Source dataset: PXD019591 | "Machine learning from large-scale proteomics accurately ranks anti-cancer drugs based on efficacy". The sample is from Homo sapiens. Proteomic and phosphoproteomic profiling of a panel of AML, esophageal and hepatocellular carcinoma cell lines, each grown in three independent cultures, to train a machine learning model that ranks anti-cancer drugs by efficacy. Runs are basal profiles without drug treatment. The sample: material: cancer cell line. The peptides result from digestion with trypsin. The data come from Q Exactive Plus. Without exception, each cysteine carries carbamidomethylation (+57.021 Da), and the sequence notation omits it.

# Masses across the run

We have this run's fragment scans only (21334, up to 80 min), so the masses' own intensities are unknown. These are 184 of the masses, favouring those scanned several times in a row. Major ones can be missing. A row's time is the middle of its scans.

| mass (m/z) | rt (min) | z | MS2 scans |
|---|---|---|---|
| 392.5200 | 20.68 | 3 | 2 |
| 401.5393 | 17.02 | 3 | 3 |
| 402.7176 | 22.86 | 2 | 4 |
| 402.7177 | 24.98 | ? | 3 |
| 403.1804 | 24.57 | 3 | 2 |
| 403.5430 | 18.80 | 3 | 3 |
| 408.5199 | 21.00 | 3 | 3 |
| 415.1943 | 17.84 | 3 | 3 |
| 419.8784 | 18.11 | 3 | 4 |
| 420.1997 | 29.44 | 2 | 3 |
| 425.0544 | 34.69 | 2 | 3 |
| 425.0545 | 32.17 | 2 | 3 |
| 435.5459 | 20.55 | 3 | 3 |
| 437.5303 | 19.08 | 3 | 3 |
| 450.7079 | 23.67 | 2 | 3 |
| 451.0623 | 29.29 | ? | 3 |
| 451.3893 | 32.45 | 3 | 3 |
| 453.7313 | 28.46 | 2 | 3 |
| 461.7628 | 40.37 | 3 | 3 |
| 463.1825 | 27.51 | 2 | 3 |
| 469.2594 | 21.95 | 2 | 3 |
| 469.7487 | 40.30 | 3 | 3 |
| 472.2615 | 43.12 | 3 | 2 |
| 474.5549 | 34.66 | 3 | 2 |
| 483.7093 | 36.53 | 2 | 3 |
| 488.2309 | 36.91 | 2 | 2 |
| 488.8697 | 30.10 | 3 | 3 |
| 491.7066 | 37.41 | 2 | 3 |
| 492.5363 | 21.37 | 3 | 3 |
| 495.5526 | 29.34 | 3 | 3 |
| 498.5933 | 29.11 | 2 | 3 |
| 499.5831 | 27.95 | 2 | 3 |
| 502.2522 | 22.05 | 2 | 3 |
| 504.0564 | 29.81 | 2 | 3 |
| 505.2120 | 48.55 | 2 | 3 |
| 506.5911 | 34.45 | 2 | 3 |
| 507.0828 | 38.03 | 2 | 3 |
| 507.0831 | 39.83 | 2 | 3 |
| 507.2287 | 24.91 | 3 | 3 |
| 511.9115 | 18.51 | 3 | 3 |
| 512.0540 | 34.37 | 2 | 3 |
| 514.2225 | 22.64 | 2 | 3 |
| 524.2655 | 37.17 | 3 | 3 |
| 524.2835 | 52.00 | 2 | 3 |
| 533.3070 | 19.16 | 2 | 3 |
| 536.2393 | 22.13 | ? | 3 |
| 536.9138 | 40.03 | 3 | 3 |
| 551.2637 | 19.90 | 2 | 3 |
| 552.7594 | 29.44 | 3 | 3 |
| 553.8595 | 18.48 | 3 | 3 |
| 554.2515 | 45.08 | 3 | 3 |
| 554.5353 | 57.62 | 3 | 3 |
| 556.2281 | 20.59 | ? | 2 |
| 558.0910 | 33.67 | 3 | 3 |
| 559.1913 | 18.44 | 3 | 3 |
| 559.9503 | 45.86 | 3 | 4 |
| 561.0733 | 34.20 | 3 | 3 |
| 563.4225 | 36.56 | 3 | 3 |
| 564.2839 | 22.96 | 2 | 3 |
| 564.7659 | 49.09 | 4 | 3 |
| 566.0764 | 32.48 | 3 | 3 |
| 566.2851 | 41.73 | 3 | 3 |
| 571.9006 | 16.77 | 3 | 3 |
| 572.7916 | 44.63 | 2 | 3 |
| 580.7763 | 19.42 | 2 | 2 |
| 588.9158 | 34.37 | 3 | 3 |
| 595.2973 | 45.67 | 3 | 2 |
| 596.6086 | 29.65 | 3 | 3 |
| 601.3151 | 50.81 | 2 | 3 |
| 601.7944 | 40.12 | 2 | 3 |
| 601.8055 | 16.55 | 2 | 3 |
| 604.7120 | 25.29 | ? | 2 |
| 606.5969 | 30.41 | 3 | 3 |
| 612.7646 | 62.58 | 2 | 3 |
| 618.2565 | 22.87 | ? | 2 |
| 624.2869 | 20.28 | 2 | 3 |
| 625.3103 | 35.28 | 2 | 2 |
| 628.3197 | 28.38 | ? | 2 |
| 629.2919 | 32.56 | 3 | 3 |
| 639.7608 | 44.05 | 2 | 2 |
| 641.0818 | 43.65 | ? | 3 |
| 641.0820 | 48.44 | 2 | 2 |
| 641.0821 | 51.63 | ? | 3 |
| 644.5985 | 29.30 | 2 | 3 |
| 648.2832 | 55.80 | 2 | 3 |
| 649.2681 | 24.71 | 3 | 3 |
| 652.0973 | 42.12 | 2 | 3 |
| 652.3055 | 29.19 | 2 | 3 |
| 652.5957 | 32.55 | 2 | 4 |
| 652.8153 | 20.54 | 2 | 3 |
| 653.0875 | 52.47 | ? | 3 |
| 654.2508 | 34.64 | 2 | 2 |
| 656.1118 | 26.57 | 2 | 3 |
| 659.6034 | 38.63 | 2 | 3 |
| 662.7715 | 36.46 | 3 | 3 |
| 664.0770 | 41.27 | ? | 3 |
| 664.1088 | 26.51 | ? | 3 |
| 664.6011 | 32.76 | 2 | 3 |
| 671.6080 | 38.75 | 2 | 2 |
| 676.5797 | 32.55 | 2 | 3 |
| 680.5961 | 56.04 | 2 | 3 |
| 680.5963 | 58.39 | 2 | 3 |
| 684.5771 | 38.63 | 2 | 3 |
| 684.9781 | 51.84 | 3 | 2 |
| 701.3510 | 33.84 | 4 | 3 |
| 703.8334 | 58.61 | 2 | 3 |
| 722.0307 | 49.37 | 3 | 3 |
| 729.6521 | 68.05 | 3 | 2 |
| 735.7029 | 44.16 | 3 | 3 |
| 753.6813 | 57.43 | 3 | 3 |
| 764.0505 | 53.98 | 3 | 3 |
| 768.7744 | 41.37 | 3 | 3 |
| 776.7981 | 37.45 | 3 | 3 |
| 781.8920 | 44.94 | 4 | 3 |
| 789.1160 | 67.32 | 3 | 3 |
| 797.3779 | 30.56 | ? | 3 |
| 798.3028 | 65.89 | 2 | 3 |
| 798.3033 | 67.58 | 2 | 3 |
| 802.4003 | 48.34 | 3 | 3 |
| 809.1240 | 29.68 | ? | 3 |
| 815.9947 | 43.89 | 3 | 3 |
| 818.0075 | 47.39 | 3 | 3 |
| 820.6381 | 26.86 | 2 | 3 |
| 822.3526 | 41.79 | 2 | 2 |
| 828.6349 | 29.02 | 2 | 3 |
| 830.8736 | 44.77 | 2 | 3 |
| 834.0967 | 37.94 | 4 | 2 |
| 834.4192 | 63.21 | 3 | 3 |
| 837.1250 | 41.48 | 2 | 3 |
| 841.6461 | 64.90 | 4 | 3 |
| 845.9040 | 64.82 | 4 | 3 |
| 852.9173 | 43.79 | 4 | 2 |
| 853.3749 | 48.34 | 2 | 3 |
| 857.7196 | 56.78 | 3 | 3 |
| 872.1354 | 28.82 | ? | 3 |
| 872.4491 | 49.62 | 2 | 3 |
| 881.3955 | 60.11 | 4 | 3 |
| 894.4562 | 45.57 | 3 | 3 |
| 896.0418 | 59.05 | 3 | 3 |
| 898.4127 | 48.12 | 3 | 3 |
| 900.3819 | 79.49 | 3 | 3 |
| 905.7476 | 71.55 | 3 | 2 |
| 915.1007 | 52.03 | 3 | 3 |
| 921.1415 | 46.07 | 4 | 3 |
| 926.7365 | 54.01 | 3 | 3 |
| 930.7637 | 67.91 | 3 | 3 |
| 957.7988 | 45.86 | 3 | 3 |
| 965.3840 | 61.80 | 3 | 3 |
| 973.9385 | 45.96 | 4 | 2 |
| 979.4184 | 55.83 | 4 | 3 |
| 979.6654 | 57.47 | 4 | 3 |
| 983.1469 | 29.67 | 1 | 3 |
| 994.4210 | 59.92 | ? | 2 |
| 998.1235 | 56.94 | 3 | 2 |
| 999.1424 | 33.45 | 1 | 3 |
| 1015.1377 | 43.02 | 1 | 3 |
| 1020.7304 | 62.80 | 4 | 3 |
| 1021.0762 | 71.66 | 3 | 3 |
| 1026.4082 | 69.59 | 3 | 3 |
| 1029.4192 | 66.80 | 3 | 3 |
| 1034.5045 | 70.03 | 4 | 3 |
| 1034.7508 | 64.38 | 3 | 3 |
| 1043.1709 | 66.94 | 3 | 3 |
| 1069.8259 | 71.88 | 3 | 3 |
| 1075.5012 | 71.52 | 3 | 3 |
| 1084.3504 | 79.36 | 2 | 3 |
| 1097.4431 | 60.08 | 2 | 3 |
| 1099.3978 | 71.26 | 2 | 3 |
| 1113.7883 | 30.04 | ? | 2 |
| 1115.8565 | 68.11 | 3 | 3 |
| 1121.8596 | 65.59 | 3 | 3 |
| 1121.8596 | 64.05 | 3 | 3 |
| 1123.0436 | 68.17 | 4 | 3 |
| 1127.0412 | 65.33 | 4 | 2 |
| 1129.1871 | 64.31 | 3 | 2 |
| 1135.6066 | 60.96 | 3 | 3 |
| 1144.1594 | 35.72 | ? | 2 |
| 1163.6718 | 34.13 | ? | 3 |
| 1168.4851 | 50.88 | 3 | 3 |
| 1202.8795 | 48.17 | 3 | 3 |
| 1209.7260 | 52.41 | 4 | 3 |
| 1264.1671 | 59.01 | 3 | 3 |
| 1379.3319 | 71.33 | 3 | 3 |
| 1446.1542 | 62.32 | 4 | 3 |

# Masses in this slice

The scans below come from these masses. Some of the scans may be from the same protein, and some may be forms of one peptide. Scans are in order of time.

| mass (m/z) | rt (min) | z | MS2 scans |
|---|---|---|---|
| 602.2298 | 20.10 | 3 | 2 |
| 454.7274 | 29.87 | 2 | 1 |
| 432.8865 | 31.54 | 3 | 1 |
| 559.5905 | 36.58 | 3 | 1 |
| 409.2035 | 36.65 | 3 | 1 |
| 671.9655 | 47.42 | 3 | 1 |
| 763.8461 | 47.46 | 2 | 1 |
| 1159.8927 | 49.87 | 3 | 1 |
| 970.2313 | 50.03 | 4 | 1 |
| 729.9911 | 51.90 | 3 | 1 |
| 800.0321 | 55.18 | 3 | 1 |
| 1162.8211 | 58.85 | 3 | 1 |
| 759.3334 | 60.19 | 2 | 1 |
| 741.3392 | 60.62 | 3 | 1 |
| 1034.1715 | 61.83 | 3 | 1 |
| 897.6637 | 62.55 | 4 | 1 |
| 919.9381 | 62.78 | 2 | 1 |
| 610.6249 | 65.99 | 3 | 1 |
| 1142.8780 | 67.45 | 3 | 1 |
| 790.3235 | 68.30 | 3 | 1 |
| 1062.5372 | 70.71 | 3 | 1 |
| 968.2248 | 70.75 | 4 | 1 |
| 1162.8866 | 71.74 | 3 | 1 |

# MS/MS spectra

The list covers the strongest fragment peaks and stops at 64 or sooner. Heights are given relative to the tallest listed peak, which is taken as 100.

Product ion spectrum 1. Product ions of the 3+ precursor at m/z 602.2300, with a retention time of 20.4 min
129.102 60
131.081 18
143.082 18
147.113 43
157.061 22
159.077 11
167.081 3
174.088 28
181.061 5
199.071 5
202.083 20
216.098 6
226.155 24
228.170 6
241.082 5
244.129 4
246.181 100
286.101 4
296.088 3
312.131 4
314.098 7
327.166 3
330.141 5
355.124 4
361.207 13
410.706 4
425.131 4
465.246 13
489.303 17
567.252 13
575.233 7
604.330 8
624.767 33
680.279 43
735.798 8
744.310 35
Fragment ions:
129.102 → y(1)-H2O
147.113 → y(1)
174.088 → a(2)
202.083 → b(2)
216.098 → internal SQ
228.170 → y(2)-H2O
244.129 → internal DK
246.181 → y(2)
312.131 → b(3)-H2O
330.141 → b(3)
361.207 → y(3)
410.706 → y(7)^2+
489.303 → y(4)
567.252 → y(10)-H3PO4^2+
604.330 → y(5)
624.767 → y(11)-H3PO4^2+
Best candidate: NSQEDS[Phospho]EDSEDKDVK, 90% / NSQEDSEDS[Phospho]EDKDVK, 5%
From: Nuclear ubiquitous casein and cyclin-dependent kinase substrate 1 (NUCKS1, Q9H1E3)

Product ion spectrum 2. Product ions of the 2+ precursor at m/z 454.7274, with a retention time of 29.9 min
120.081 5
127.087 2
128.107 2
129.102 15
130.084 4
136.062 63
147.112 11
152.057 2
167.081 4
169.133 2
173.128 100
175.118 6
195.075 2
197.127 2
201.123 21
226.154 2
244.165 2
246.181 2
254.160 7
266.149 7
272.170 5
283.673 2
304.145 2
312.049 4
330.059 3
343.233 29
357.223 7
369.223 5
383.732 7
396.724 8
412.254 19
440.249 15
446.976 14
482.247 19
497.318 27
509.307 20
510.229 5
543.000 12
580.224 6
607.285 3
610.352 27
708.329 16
Fragment ions:
129.102 → y(1)-H2O
130.084 → y(1)-NH3
147.112 → y(1)
169.133 → internal PV-CO
173.128 → a(2)
197.127 → internal PV
201.123 → b(2)
246.181 → y(2)
304.145 → y(5)^2+
343.233 → y(3)
412.254 → y(4)-H3PO4
509.307 → y(5)-H3PO4
510.229 → y(4)
607.285 → y(5)
610.352 → y(6)-H3PO4
708.329 → y(6)
Best candidate: TVTPS[Phospho]PVK, 99%
From: Nuclear ubiquitous casein and cyclin-dependent kinase substrate 1 (NUCKS1, Q9H1E3)

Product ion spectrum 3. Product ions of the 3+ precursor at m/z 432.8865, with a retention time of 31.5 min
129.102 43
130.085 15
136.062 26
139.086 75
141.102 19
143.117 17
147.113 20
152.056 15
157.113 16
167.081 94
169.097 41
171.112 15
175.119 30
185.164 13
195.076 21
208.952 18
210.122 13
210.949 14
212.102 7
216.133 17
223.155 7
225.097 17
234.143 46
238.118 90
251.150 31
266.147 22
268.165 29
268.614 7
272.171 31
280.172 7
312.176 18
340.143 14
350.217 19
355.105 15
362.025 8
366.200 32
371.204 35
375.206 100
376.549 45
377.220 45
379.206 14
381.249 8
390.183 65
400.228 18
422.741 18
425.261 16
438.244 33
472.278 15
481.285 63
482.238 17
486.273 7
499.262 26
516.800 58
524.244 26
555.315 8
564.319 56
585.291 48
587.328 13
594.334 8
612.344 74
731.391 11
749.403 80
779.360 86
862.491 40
Fragment ions:
129.102 → y(1)-H2O
130.085 → y(1)-NH3
141.102 → internal PA-CO
143.117 → internal AV-CO
147.113 → y(1)
167.081 → b(2)-H3PO4
169.097 → internal PA
171.112 → internal AV
216.133 → y(2)-H2O
223.155 → internal LH-CO
225.097 → internal HS
234.143 → y(2)
238.118 → b(3)-H3PO4
251.150 → internal LH
268.165 → internal PAV
350.217 → internal VLH
366.200 → y(6)-H2O^2+
371.204 → y(3)
375.206 → y(6)^2+
377.220 → y(10)^3+
379.206 → internal HLQ
381.249 → internal PAVL
400.228 → p-H3PO4^3+
422.741 → y(7)-H2O^2+
472.278 → y(8)-H2O^2+
481.285 → y(8)^2+
482.238 → y(4)-NH3
499.262 → y(4)
516.800 → y(9)^2+
587.328 → b(6)-H3PO4
594.334 → y(5)-H2O
612.344 → y(5)
731.391 → y(6)-H2O
749.403 → y(6)
862.491 → y(7)
Best candidate: S[Phospho]PAVLHLQHSK, 99%
From: Phosphatidylinositol 3,4,5-trisphosphate 5-phosphatase 1 (INPP5D, Q92835)

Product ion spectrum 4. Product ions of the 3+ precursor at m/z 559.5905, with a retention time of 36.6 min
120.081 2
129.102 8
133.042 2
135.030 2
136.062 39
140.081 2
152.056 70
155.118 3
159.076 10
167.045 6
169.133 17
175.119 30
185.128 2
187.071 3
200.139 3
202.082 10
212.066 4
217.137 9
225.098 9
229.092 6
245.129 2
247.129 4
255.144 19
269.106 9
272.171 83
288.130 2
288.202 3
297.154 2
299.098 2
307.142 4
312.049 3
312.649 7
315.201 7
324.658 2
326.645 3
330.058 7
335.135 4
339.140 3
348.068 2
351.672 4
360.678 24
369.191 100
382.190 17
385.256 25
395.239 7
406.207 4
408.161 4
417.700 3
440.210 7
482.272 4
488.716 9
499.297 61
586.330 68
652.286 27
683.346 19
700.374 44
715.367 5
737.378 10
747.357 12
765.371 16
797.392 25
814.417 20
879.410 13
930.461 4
Fragment ions:
175.119 → y(1)
202.082 → internal SN
217.137 → a(2)
225.098 → internal HS
229.092 → internal NN
245.129 → b(2)
255.144 → y(2)-NH3
269.106 → internal MH
272.171 → y(2)
326.645 → b(6)-H3PO4^2+
339.140 → internal HSN
382.190 → b(3)
385.256 → y(3)
440.210 → b(8)-H3PO4^2+
482.272 → y(4)-NH3
499.297 → y(4)
586.330 → y(5)
652.286 → b(6)-H3PO4
683.346 → y(6)-NH3
700.374 → y(6)
765.371 → b(7)-H3PO4
797.392 → y(7)-NH3
814.417 → y(7)
879.410 → b(8)-H3PO4
Best candidate: LMHSNS[Phospho]LNNSNIPR, 70% / LMHS[Phospho]NSLNNSNIPR, 25%
From: 3',5'-cyclic-AMP phosphodiesterase 4A (PDE4A, P27815)

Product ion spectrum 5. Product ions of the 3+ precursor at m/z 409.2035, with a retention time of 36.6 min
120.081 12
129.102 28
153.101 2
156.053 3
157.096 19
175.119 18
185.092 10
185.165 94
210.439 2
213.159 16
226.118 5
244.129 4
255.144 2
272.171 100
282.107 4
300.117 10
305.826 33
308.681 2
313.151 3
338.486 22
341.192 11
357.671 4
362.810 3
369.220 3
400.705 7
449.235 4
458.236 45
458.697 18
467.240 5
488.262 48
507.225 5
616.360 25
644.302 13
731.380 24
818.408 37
Fragment ions:
120.081 → immonium F
157.096 → internal PS-CO
175.119 → y(1)
185.092 → internal PS
185.165 → a(2)
213.159 → b(2)
244.129 → internal DK
255.144 → y(2)-NH3
272.171 → y(2)
282.107 → internal PSD-H2O
300.117 → internal PSD
308.681 → y(5)-H3PO4^2+
338.486 → y(8)^3+
341.192 → y(3)-H3PO4
357.671 → y(5)^2+
458.236 → y(8)-H3PO4^2+
458.697 → y(7)^2+
488.262 → y(4)-H3PO4
507.225 → y(8)^2+
616.360 → y(5)-H3PO4
731.380 → y(6)-H3PO4
818.408 → y(7)-H3PO4
Best candidate: LVPSDKFS[Phospho]PR, 99%
From: Centrosomal protein of 170 kDa (CEP170, Q5SW79)

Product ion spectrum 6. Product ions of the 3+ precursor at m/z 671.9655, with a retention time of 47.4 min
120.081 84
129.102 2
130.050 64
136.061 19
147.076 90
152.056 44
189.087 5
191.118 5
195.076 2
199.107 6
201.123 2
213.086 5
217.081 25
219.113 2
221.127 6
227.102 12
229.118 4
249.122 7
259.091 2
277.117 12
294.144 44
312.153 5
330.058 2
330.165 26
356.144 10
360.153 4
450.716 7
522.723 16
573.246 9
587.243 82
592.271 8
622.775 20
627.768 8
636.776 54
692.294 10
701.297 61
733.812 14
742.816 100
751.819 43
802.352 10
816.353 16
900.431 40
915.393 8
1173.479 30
Fragment ions:
120.081 → immonium F
130.050 → y(1)-NH3
147.076 → y(1)
191.118 → internal FA-CO
199.107 → a(2)
201.123 → internal EV-CO
219.113 → internal FA
221.127 → internal TF-CO
227.102 → b(2)
229.118 → internal EV
249.122 → internal TF
259.091 → internal EE
277.117 → y(2)-NH3
294.144 → y(2)
312.153 → internal VET-H2O
330.165 → internal VET
356.144 → b(3)
522.723 → b(9)^2+
587.243 → b(10)^2+
592.271 → b(5)
627.768 → b(11)-H2O^2+
636.776 → b(11)^2+
692.294 → b(12)-H2O^2+
701.297 → b(12)^2+
742.816 → b(13)-H2O^2+
751.819 → b(13)^2+
816.353 → b(14)-H2O^2+
915.393 → b(8)
1173.479 → b(10)
Best candidate: PEEVHHGEEEVETFAFQ, 99%
From: Heat shock protein HSP 90-beta (HSP90AB1, P08238) (or a close relative)

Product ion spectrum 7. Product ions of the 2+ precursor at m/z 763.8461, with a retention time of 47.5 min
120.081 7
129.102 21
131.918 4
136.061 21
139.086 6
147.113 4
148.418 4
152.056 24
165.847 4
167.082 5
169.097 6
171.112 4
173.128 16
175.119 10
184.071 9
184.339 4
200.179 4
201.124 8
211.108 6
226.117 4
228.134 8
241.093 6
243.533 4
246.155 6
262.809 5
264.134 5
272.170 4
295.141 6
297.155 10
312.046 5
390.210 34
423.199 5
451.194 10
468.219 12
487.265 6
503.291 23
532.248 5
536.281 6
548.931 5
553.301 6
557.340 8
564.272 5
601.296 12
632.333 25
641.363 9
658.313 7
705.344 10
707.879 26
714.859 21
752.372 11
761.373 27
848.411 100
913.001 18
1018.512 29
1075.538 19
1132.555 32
Fragment ions:
171.112 → internal GL
173.128 → internal LS-CO
175.119 → y(1)
201.124 → internal LS
211.108 → b(2)-NH3
228.134 → b(2)
246.155 → y(2)
297.155 → b(3)-H3PO4
390.210 → y(4)
468.219 → b(6)-H3PO4
503.291 → y(5)
601.296 → y(13)-H3PO4^2+
632.333 → y(6)
658.313 → y(14)-H3PO4^2+
714.859 → p-H3PO4^2+
761.373 → y(7)
848.411 → y(8)
1018.512 → y(10)
1075.538 → y(11)
1132.555 → y(12)
Best candidate: LNS[Phospho]GGGLSEELGSAR, 99%
From: Histone-lysine N-methyltransferase EHMT2 (EHMT2, Q96KQ7)

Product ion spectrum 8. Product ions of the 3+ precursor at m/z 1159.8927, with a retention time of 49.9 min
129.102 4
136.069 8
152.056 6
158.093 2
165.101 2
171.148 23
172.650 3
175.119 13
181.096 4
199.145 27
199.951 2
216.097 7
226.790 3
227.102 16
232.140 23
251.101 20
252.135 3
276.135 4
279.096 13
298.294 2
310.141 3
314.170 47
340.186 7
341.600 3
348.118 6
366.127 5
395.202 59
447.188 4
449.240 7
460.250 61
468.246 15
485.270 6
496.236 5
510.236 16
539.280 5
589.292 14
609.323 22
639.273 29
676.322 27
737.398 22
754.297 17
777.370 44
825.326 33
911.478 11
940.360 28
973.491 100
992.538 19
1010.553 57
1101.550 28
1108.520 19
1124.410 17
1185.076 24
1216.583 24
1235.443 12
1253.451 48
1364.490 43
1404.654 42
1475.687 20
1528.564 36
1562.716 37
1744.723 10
Fragment ions:
158.093 → y(1)-NH3
171.148 → internal VV-CO
175.119 → y(1)
199.145 → internal VV
227.102 → internal PE
340.186 → internal PEL
447.188 → b(8)-NH3^2+
460.250 → y(4)
468.246 → internal PELQ
485.270 → b(5)-H3PO4
496.236 → internal PTAPE
539.280 → internal PELQA
589.292 → y(5)
609.323 → internal PTAPEL
676.322 → y(6)
777.370 → y(7)
911.478 → b(9)-H3PO4
973.491 → y(9)
1010.553 → b(10)-H3PO4
1101.550 → y(10)
1108.520 → b(10)
1216.583 → y(11)
1404.654 → y(13)
1475.687 → y(14)
1562.716 → y(15)
Best candidate: SSVKT[Phospho]PETVVPTAPELQASASTDQPVTSEPTSR, 35% / S[Phospho]SVKTPETVVPTAPELQASASTDQPVTSEPTSR, 35% / SS[Phospho]VKTPETVVPTAPELQASASTDQPVTSEPTSR, 10% / SSVKTPET[Phospho]VVPTAPELQASASTDQPVTSEPTSR, 10%
From: Mediator of DNA damage checkpoint protein 1 (MDC1, Q14676)

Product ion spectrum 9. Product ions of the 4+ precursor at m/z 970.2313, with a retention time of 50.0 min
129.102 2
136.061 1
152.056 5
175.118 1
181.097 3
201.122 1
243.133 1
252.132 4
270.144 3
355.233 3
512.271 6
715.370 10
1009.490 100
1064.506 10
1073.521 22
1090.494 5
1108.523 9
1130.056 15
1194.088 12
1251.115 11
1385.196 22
Fragment ions:
175.118 → y(1)
201.122 → internal TV
243.133 → internal LE
252.132 → internal PTA-H2O
270.144 → internal PTA
512.271 → internal PTALE
715.370 → y(13)^2+
1009.490 → y(19)^2+
1064.506 → y(20)-H2O^2+
1073.521 → b(20)^2+
1090.494 → b(10)-H2O
1108.523 → b(10)
1130.056 → y(21)^2+
1251.115 → y(23)^2+
Best candidate: SSVKT[Phospho]PETVVPTALELQPSTSTDRPVTSEPTSQATR, 30% / S[Phospho]SVKTPETVVPTALELQPSTSTDRPVTSEPTSQATR, 10% / SS[Phospho]VKTPETVVPTALELQPSTSTDRPVTSEPTSQATR, 10% / SSVKTPET[Phospho]VVPTALELQPSTSTDRPVTSEPTSQATR, 5%
From: Mediator of DNA damage checkpoint protein 1 (MDC1, Q14676), if the peptide is right

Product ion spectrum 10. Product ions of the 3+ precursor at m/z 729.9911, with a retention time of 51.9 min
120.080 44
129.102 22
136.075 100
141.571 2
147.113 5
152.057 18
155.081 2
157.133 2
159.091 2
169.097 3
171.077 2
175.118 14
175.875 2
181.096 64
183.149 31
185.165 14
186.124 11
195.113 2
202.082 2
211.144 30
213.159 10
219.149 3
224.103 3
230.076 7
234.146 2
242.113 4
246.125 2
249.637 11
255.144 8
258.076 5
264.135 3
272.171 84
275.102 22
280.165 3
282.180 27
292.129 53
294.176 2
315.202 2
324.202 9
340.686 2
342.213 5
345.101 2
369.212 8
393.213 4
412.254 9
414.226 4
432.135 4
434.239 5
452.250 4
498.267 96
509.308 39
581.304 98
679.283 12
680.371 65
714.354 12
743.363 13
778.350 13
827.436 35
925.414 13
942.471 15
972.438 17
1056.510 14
Fragment ions:
120.080 → immonium F
136.075 → immonium Y
175.118 → y(1)
183.149 → internal PL-CO
202.082 → internal DN-CO
211.144 → internal PL
230.076 → internal DN
249.637 → y(4)^2+
255.144 → y(2)-NH3
264.135 → a(2)
272.171 → y(2)
275.102 → b(2)-NH3
282.180 → internal PLA
292.129 → b(2)
340.686 → y(6)-H3PO4^2+
345.101 → internal DND
369.212 → internal PLAS
414.226 → y(7)-H3PO4^2+
432.135 → internal SDND
498.267 → y(4)
581.304 → y(5)-H3PO4
679.283 → y(5)
680.371 → y(6)-H3PO4
778.350 → y(6)
827.436 → y(7)-H3PO4
925.414 → y(7)
942.471 → y(8)-H3PO4
1056.510 → y(9)-H3PO4
Best candidate: YQPLASTASDNDFVT[Phospho]PEPR, 99%
From: Condensin complex subunit 1 (NCAPD2, Q15021)

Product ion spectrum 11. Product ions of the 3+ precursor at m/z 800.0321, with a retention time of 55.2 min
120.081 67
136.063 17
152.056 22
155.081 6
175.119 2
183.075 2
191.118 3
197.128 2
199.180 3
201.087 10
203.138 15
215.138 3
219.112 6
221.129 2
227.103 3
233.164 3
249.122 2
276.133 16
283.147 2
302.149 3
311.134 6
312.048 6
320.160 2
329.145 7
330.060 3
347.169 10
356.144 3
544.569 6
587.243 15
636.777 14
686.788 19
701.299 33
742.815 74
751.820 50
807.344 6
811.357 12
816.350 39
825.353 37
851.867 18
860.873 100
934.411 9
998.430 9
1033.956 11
Relative to scan 6, the neutral mass is about 384.20 Da heavier. The peaks in common include scan 6's b(2), b(3), b(10)^2+, b(11)^2+, b(12)^2+ and b(13)^2+.
Fragment ions:
120.081 → immonium F
183.075 → internal AE-H2O
191.118 → internal FA-CO
201.087 → internal AE
203.138 → y(2)
219.112 → internal FA
221.129 → internal TF-CO
227.103 → b(2)
249.122 → internal TF
276.133 → internal FQ
302.149 → internal TFA-H2O
311.134 → internal QAE-H2O
320.160 → internal TFA
329.145 → internal QAE
347.169 → internal AFQ
356.144 → b(3)
587.243 → b(10)^2+
636.777 → b(11)^2+
701.299 → b(12)^2+
742.815 → b(13)-H2O^2+
751.820 → b(13)^2+
816.350 → b(14)-H2O^2+
825.353 → b(14)^2+
851.867 → b(15)-H2O^2+
860.873 → b(15)^2+
934.411 → b(16)^2+
998.430 → b(17)^2+
1033.956 → b(18)^2+
Best candidate: PEEVHHGEEEVETFAFQAEIA, 99%
From: Heat shock protein HSP 90-beta (HSP90AB1, P08238) (or a close relative)

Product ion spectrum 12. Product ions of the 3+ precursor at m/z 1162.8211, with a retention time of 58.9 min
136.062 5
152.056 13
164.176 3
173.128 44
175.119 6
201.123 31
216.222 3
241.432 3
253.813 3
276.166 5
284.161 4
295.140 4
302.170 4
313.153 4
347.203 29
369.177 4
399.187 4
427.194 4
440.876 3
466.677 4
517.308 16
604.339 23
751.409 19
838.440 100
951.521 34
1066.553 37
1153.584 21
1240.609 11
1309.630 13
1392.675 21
Fragment ions:
173.128 → a(2)
175.119 → y(1)
201.123 → b(2)
276.166 → y(2)
284.161 → b(3)-H2O
302.170 → b(3)
347.203 → y(3)
399.187 → b(4)-H2O
517.308 → y(5)
604.339 → y(6)
751.409 → y(7)
838.440 → y(8)
951.521 → y(9)
1066.553 → y(10)
1153.584 → y(11)
1240.609 → y(12)
1309.630 → y(13)-H3PO4
Best candidate: SLTDPS[Phospho]QESHTEAISDAETS[Phospho]SSDISFSGIATR, 15% / SLTDPSQES[Phospho]HTEAISDAETS[Phospho]SSDISFSGIATR, 15% / SLTDPSQESHTEAIS[Phospho]DAETS[Phospho]SSDISFSGIATR, 10% / SLTDPSQESHT[Phospho]EAISDAETS[Phospho]SSDISFSGIATR, 5%
From: Deoxynucleotidyltransferase terminal-interacting protein 2 (DNTTIP2, Q5QJE6), if the peptide is right

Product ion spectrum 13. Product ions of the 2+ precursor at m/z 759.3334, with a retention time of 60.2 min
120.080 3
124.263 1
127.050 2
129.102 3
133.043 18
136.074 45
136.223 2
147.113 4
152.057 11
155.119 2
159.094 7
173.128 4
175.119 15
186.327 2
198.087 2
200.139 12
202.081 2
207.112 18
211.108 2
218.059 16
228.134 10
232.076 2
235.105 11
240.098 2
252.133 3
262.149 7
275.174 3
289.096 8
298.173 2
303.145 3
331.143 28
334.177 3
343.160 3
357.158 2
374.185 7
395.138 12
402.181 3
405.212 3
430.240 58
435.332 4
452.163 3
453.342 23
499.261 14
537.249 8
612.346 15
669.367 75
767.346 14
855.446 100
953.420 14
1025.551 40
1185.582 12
Fragment ions:
133.043 → immonium C(cam)
136.074 → immonium Y
159.094 → immonium W
175.119 → y(1)
207.112 → a(2)
218.059 → internal CG
232.076 → internal AC
235.105 → b(2)
262.149 → y(2)
289.096 → internal ACG
331.143 → internal CGL
395.138 → b(3)
402.181 → internal ACGL
430.240 → y(4)
452.163 → b(4)
499.261 → y(5)-H3PO4
612.346 → y(6)-H3PO4
669.367 → y(7)-H3PO4
767.346 → y(7)
855.446 → y(8)-H3PO4
953.420 → y(8)
1025.551 → y(10)-H3PO4
1185.582 → y(11)-H3PO4
Best candidate: YACGLWGLS[Phospho]PASR, 99%
From: Isoform 6 of Splicing factor 1 (SF1, Q15637-6)

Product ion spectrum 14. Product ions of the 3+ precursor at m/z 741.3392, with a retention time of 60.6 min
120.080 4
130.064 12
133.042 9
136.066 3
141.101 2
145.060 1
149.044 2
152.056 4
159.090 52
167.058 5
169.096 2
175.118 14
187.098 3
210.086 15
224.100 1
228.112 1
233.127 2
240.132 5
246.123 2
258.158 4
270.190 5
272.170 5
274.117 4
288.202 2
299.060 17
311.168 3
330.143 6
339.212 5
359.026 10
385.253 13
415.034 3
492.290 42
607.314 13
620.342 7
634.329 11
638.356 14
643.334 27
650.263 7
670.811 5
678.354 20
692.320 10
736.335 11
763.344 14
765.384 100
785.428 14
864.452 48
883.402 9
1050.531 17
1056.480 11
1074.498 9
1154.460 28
Fragment ions:
120.080 → immonium F
133.042 → immonium C(cam)
145.060 → internal GS
159.090 → immonium W
175.118 → y(1)
246.123 → internal SW-CO
270.190 → b(2)
274.117 → internal SW
288.202 → y(2)
339.212 → b(3)-H3PO4
492.290 → y(4)
607.314 → y(5)
650.263 → b(6)-H2O
678.354 → y(6)
763.344 → b(7)-H2O
765.384 → y(7)
864.452 → y(8)
1050.531 → y(9)
1074.498 → b(11)-H3PO4
1154.460 → b(11)-H2O
Best candidate: RLS[Phospho]GSSLCSGSWVSADGFLR, 65% / RLSGS[Phospho]SLCSGSWVSADGFLR, 20% / RLSGSS[Phospho]LCSGSWVSADGFLR, 5%
From: Pre-mRNA-processing factor 40 homolog A (PRPF40A, O75400)

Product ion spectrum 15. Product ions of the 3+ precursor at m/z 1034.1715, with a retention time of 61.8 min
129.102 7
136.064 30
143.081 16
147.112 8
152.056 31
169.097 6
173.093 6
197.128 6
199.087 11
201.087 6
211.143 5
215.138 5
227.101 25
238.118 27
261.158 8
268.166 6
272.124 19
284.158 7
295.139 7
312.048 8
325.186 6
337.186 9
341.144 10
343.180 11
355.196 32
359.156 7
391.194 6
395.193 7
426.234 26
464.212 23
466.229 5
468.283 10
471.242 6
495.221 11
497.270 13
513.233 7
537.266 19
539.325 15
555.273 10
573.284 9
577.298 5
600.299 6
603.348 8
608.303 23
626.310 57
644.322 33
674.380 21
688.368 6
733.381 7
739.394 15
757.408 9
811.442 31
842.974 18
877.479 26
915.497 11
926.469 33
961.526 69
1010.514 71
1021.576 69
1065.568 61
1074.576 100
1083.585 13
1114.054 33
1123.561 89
Fragment ions:
129.102 → y(1)-H2O
143.081 → b(2)
147.112 → y(1)
169.097 → internal PA
173.093 → internal TA
197.128 → internal LT-H2O
201.087 → internal AE
211.143 → internal IP
215.138 → internal LT
227.101 → internal PE
272.124 → b(3)
341.144 → b(4)-H2O
359.156 → b(4)
395.193 → internal PEPA
555.273 → b(6)-H2O
573.284 → b(6)
603.348 → y(5)
626.310 → b(7)-H2O
644.322 → b(7)
674.380 → y(6)
739.394 → b(8)-H2O
757.408 → b(8)
811.442 → y(7)
842.974 → y(15)-H3PO4^2+
926.469 → y(16)-H3PO4^2+
1010.514 → y(18)-H3PO4^2+
1021.576 → y(9)
1123.561 → y(20)-H3PO4^2+
Best candidate: AAESLTAIPEPAS[Phospho]PQLLET[Phospho]PIHASQIQK, 99%
From: Mediator of DNA damage checkpoint protein 1 (MDC1, Q14676)

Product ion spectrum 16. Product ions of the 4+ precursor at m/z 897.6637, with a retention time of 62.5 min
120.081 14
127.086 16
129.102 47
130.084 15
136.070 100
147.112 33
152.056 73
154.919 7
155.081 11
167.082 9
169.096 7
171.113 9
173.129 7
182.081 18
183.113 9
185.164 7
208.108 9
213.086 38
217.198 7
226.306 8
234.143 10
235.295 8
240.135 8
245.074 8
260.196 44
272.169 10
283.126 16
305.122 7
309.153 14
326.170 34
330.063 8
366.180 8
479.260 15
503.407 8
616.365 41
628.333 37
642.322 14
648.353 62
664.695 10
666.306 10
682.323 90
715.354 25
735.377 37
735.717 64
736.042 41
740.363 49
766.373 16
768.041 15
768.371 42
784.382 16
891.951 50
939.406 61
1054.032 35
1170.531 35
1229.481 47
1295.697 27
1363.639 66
Fragment ions:
120.081 → immonium F
129.102 → y(1)-H2O
130.084 → y(1)-NH3
147.112 → y(1)
240.135 → b(2)-H2O
260.196 → y(2)
309.153 → internal PPN
366.180 → internal GPPN
479.260 → internal PPNLG
616.365 → y(6)
628.333 → b(6)
648.353 → y(13)^2+
715.354 → b(7)
740.363 → y(15)-H3PO4^2+
768.041 → y(22)^3+
784.382 → b(8)-H3PO4
891.951 → y(18)-H3PO4^2+
1054.032 → y(21)-H3PO4^2+
1295.697 → y(13)
Best candidate: KEELGASS[Phospho]PSYGPPNLGFVDS[Phospho]PSSGTHLGGLELK, 75% / KEELGASSPS[Phospho]YGPPNLGFVDS[Phospho]PSSGTHLGGLELK, 5%
From: Histone-lysine N-methyltransferase 2D (KMT2D, O14686)

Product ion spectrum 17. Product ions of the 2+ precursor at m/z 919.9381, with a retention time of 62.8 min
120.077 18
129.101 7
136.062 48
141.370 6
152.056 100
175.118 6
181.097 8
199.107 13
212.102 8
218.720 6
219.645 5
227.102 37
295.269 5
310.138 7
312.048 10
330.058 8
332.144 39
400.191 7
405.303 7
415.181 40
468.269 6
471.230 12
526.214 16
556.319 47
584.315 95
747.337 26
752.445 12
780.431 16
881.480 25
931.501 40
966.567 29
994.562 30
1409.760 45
Fragment ions:
199.107 → internal PE-CO
227.102 → internal PE
332.144 → y(3)
400.191 → b(3)
415.181 → y(4)-H3PO4
471.230 → b(4)
556.319 → a(5)
584.315 → b(5)
747.337 → y(7)-H3PO4
780.431 → b(7)
881.480 → b(8)
966.567 → a(9)
994.562 → b(9)
1409.760 → b(13)-H3PO4
Best candidate: RNEALPVTLGFQT[Phospho]PES, 99%
From: Cytoskeleton-associated protein 2-like (CKAP2L, Q8IYA6)

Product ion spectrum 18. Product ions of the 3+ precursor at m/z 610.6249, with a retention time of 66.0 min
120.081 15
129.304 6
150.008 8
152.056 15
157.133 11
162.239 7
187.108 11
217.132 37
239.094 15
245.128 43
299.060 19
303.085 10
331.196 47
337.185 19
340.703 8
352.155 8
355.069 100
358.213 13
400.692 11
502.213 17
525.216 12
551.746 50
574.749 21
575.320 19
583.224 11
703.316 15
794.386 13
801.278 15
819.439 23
Fragment ions:
120.081 → immonium F
331.196 → y(3)
352.155 → b(6)-H3PO4^2+
358.213 → internal FPL
400.692 → b(7)-H3PO4^2+
575.320 → y(5)
703.316 → b(6)-H3PO4
801.278 → b(6)
819.439 → y(7)
Best candidate: S[Phospho]ESNRFPLPFPFPSK, 65% / SES[Phospho]NRFPLPFPFPSK, 25%
From: Integrator complex subunit 14 (INTS14, Q96SY0)

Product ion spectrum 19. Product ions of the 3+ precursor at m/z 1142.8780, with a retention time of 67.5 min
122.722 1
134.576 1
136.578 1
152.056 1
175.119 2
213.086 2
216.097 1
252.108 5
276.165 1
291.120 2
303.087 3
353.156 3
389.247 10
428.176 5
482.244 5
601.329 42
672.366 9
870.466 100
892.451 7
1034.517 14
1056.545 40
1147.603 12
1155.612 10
Fragment ions:
175.119 → y(1)
213.086 → internal PD
216.097 → internal NT
252.108 → b(2)
276.165 → y(2)
353.156 → b(3)
389.247 → y(3)
428.176 → internal PDSQ
482.244 → b(9)^2+
601.329 → y(5)
672.366 → y(6)
870.466 → y(8)
892.451 → b(8)
1034.517 → b(10)
1056.545 → y(9)
1147.603 → b(11)
1155.612 → y(10)
Best candidate: HNTPSLLEAALTQEAST[Phospho]PDSQVWPTAPDITR, 45% / HNTPSLLEAALTQEAS[Phospho]TPDSQVWPTAPDITR, 20% / HNTPSLLEAALTQEASTPDS[Phospho]QVWPTAPDITR, 20% / HNTPSLLEAALT[Phospho]QEASTPDSQVWPTAPDITR, 5%
From: Enhancer of mRNA-decapping protein 4 (EDC4, Q6P2E9)

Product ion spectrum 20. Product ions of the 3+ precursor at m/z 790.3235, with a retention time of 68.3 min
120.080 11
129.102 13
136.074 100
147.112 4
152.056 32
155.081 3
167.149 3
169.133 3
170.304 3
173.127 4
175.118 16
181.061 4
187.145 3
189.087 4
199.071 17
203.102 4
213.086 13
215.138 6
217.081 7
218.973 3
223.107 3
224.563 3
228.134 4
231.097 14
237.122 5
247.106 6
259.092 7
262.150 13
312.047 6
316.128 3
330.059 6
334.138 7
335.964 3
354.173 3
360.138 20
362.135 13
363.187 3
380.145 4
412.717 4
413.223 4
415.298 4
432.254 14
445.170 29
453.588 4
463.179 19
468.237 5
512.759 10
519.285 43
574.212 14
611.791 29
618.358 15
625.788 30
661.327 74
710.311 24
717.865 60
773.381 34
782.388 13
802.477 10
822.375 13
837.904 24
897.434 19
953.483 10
Fragment ions:
136.074 → immonium Y
175.118 → y(1)
189.087 → a(2)
199.071 → b(2)-H2O
217.081 → b(2)
262.150 → y(2)
360.138 → internal TEE
362.135 → b(3)-H2O
380.145 → b(3)
412.717 → y(8)-H3PO4^2+
413.223 → y(8)-H3PO4^2+ M+1
432.254 → y(4)
463.179 → b(4)-H2O
512.759 → y(10)-H3PO4^2+
519.285 → y(5)
618.358 → y(6)
710.311 → y(13)-H3PO4^2+
953.483 → y(9)-H3PO4
Best candidate: ESYTEEIVS[Phospho]EAES[Phospho]HVSGISR, 98%
From: Deoxynucleotidyltransferase terminal-interacting protein 2 (DNTTIP2, Q5QJE6)

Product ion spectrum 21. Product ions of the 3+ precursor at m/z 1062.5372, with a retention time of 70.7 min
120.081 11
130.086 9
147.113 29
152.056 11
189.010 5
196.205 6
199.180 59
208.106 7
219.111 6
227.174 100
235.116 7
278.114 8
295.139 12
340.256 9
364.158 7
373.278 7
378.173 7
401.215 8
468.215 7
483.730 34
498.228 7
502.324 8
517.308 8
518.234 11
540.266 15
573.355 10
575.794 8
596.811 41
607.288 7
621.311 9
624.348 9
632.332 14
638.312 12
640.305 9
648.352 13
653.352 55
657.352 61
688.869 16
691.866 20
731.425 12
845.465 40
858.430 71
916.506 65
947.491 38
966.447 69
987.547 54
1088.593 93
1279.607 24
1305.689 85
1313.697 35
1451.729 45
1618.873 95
Fragment ions:
130.086 → y(1)-NH3
147.113 → y(1)
199.180 → a(2)
227.174 → b(2)
340.256 → b(3)
373.278 → y(3)
498.228 → internal PERD
502.324 → y(4)
573.355 → y(5)
648.352 → y(13)-H2O^2+
653.352 → b(11)^2+
657.352 → y(13)^2+
691.866 → y(14)-H3PO4^2+
731.425 → y(7)
845.465 → y(8)
916.506 → y(9)
987.547 → y(10)
1088.593 → y(11)
1305.689 → b(11)
1313.697 → y(13)
1618.873 → b(14)
Best candidate: LLIPERDPLEEIAESS[Phospho]PQTAANSAAELLK, 98%
From: Tensin-3 (TNS3, Q68CZ2)

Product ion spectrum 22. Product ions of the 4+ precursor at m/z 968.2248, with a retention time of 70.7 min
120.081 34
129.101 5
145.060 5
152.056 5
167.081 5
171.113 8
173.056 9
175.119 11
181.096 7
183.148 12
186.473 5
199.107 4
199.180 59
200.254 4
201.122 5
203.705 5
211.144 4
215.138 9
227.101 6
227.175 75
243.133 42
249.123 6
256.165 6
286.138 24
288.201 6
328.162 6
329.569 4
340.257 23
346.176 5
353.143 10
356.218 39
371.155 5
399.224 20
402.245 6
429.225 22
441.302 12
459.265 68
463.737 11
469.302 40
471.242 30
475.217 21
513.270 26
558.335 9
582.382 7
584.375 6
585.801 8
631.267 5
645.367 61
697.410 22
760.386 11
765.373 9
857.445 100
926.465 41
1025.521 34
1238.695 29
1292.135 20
Fragment ions:
120.081 → immonium F
145.060 → internal GS
171.113 → internal LG
175.119 → y(1)
181.096 → internal PT-H2O
183.148 → internal PI-CO
199.107 → internal PT
199.180 → a(2)
211.144 → internal PI
215.138 → internal LE-CO
227.101 → internal EP
227.175 → b(2)
243.133 → internal LE
249.123 → internal TF
288.201 → y(2)
328.162 → internal PTF-H2O
340.257 → b(3)
346.176 → internal PTF
356.218 → internal ILE
402.245 → y(4)
429.225 → y(9)^2+
441.302 → a(4)
459.265 → y(5)
463.737 → y(10)-H3PO4^2+
469.302 → b(4)
471.242 → internal LELD
475.217 → internal PTFE
513.270 → y(11)-H3PO4^2+
558.335 → y(6)
582.382 → b(5)
645.367 → y(7)
697.410 → b(6)
760.386 → y(8)
857.445 → y(9)
926.465 → y(10)-H3PO4
1025.521 → y(11)-H3PO4
Best candidate: LILELDPTFEPIPTHMNALGSQANGSVS[Phospho]PDSVGGGLR, 90%
From: Tensin-3 (TNS3, Q68CZ2)

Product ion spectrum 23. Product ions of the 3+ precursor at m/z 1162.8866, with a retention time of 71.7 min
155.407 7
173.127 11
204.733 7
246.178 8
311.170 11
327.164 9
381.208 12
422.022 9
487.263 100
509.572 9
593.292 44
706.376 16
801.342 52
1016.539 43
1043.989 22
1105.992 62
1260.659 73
Fragment ions:
173.127 → a(2)
311.170 → internal PNV
327.164 → b(4)-H2O
381.208 → y(3)
593.292 → y(5)
706.376 → y(6)
1016.539 → y(9)
1260.659 → y(11)
Best candidate: SLGSVSPSSSGFSS[Phospho]PHSGSTISIPFPNVLPDFSK, 15% / SLGSVS[Phospho]PSSSGFSSPHSGSTISIPFPNVLPDFSK, 15%
From: Tensin-3 (TNS3, Q68CZ2), if the peptide is right

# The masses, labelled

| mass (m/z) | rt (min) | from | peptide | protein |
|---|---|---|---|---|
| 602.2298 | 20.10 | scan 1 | NSQEDS[Phospho]EDSEDKDVK (site uncertain) | NUCKS1 |
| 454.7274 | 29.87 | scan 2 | TVTPS[Phospho]PVK | NUCKS1 |
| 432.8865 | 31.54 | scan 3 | S[Phospho]PAVLHLQHSK | INPP5D |
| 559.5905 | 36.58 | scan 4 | LMHSNS[Phospho]LNNSNIPR (site uncertain) | PDE4A |
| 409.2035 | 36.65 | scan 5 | LVPSDKFS[Phospho]PR | CEP170 |
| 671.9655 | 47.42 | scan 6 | PEEVHHGEEEVETFAFQ | HSP90AB1 (or a close relative) |
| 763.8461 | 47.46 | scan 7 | LNS[Phospho]GGGLSEELGSAR | EHMT2 |
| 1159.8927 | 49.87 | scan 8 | SSVKT[Phospho]PETVVPTAPELQASASTDQPVTSEPTSR (site uncertain) | MDC1 |
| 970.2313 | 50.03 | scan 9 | SSVKT[Phospho]PETVVPTALELQPSTSTDRPVTSEPTSQATR (only a guess) | MDC1, if the peptide is right |
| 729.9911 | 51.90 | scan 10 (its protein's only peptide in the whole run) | YQPLASTASDNDFVT[Phospho]PEPR | NCAPD2 (rests on one peptide) |
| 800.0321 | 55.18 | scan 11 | PEEVHHGEEEVETFAFQAEIA | HSP90AB1 (or a close relative) |
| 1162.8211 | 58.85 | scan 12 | SLTDPS[Phospho]QESHTEAISDAETS[Phospho]SSDISFSGIATR (only a guess) | DNTTIP2, if the peptide is right |
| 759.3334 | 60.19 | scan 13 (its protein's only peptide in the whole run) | YACGLWGLS[Phospho]PASR | SF1 (rests on one peptide) |
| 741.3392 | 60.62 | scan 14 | RLS[Phospho]GSSLCSGSWVSADGFLR (site uncertain) | PRPF40A |
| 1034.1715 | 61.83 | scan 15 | AAESLTAIPEPAS[Phospho]PQLLET[Phospho]PIHASQIQK | MDC1 |
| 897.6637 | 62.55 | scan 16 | KEELGASS[Phospho]PSYGPPNLGFVDS[Phospho]PSSGTHLGGLELK (site uncertain) | KMT2D |
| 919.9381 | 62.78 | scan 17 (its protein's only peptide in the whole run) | RNEALPVTLGFQT[Phospho]PES | CKAP2L (rests on one peptide) |
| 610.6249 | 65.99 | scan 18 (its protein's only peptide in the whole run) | S[Phospho]ESNRFPLPFPFPSK (site uncertain) | INTS14 (rests on one peptide) |
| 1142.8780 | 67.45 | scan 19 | HNTPSLLEAALTQEAST[Phospho]PDSQVWPTAPDITR (site uncertain) | EDC4 |
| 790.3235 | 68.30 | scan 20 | ESYTEEIVS[Phospho]EAES[Phospho]HVSGISR | DNTTIP2 |
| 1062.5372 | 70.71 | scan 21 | LLIPERDPLEEIAESS[Phospho]PQTAANSAAELLK | TNS3 |
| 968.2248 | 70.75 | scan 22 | LILELDPTFEPIPTHMNALGSQANGSVS[Phospho]PDSVGGGLR | TNS3 |
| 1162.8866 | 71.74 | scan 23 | SLGSVSPSSSGFSS[Phospho]PHSGSTISIPFPNVLPDFSK (only a guess) | TNS3, if the peptide is right |

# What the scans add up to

- Scans 1 and 2: 2 peptides of Nuclear ubiquitous casein and cyclin-dependent kinase substrate 1 (NUCKS1, Q9H1E3). These scans cover residues 53-67 and 177-184 of its 243 residues.
- Scans 6 and 11: 2 peptides of Heat shock protein HSP 90-beta (HSP90AB1, P08238). These scans cover residues 2-22 of its 724 residues. Each could also come from a close relative.
- Scans 8 and 15: 2 peptides of Mediator of DNA damage checkpoint protein 1 (MDC1, Q14676). These scans cover residues 1481-1513 and 1763-1790 of its 2089 residues. Scan 9 may belong here too.
- Scans 21 and 22: 2 peptides of Tensin-3 (TNS3, Q68CZ2). These scans cover residues 705-741 and 1278-1306 of its 1445 residues. Scan 23 may belong here too.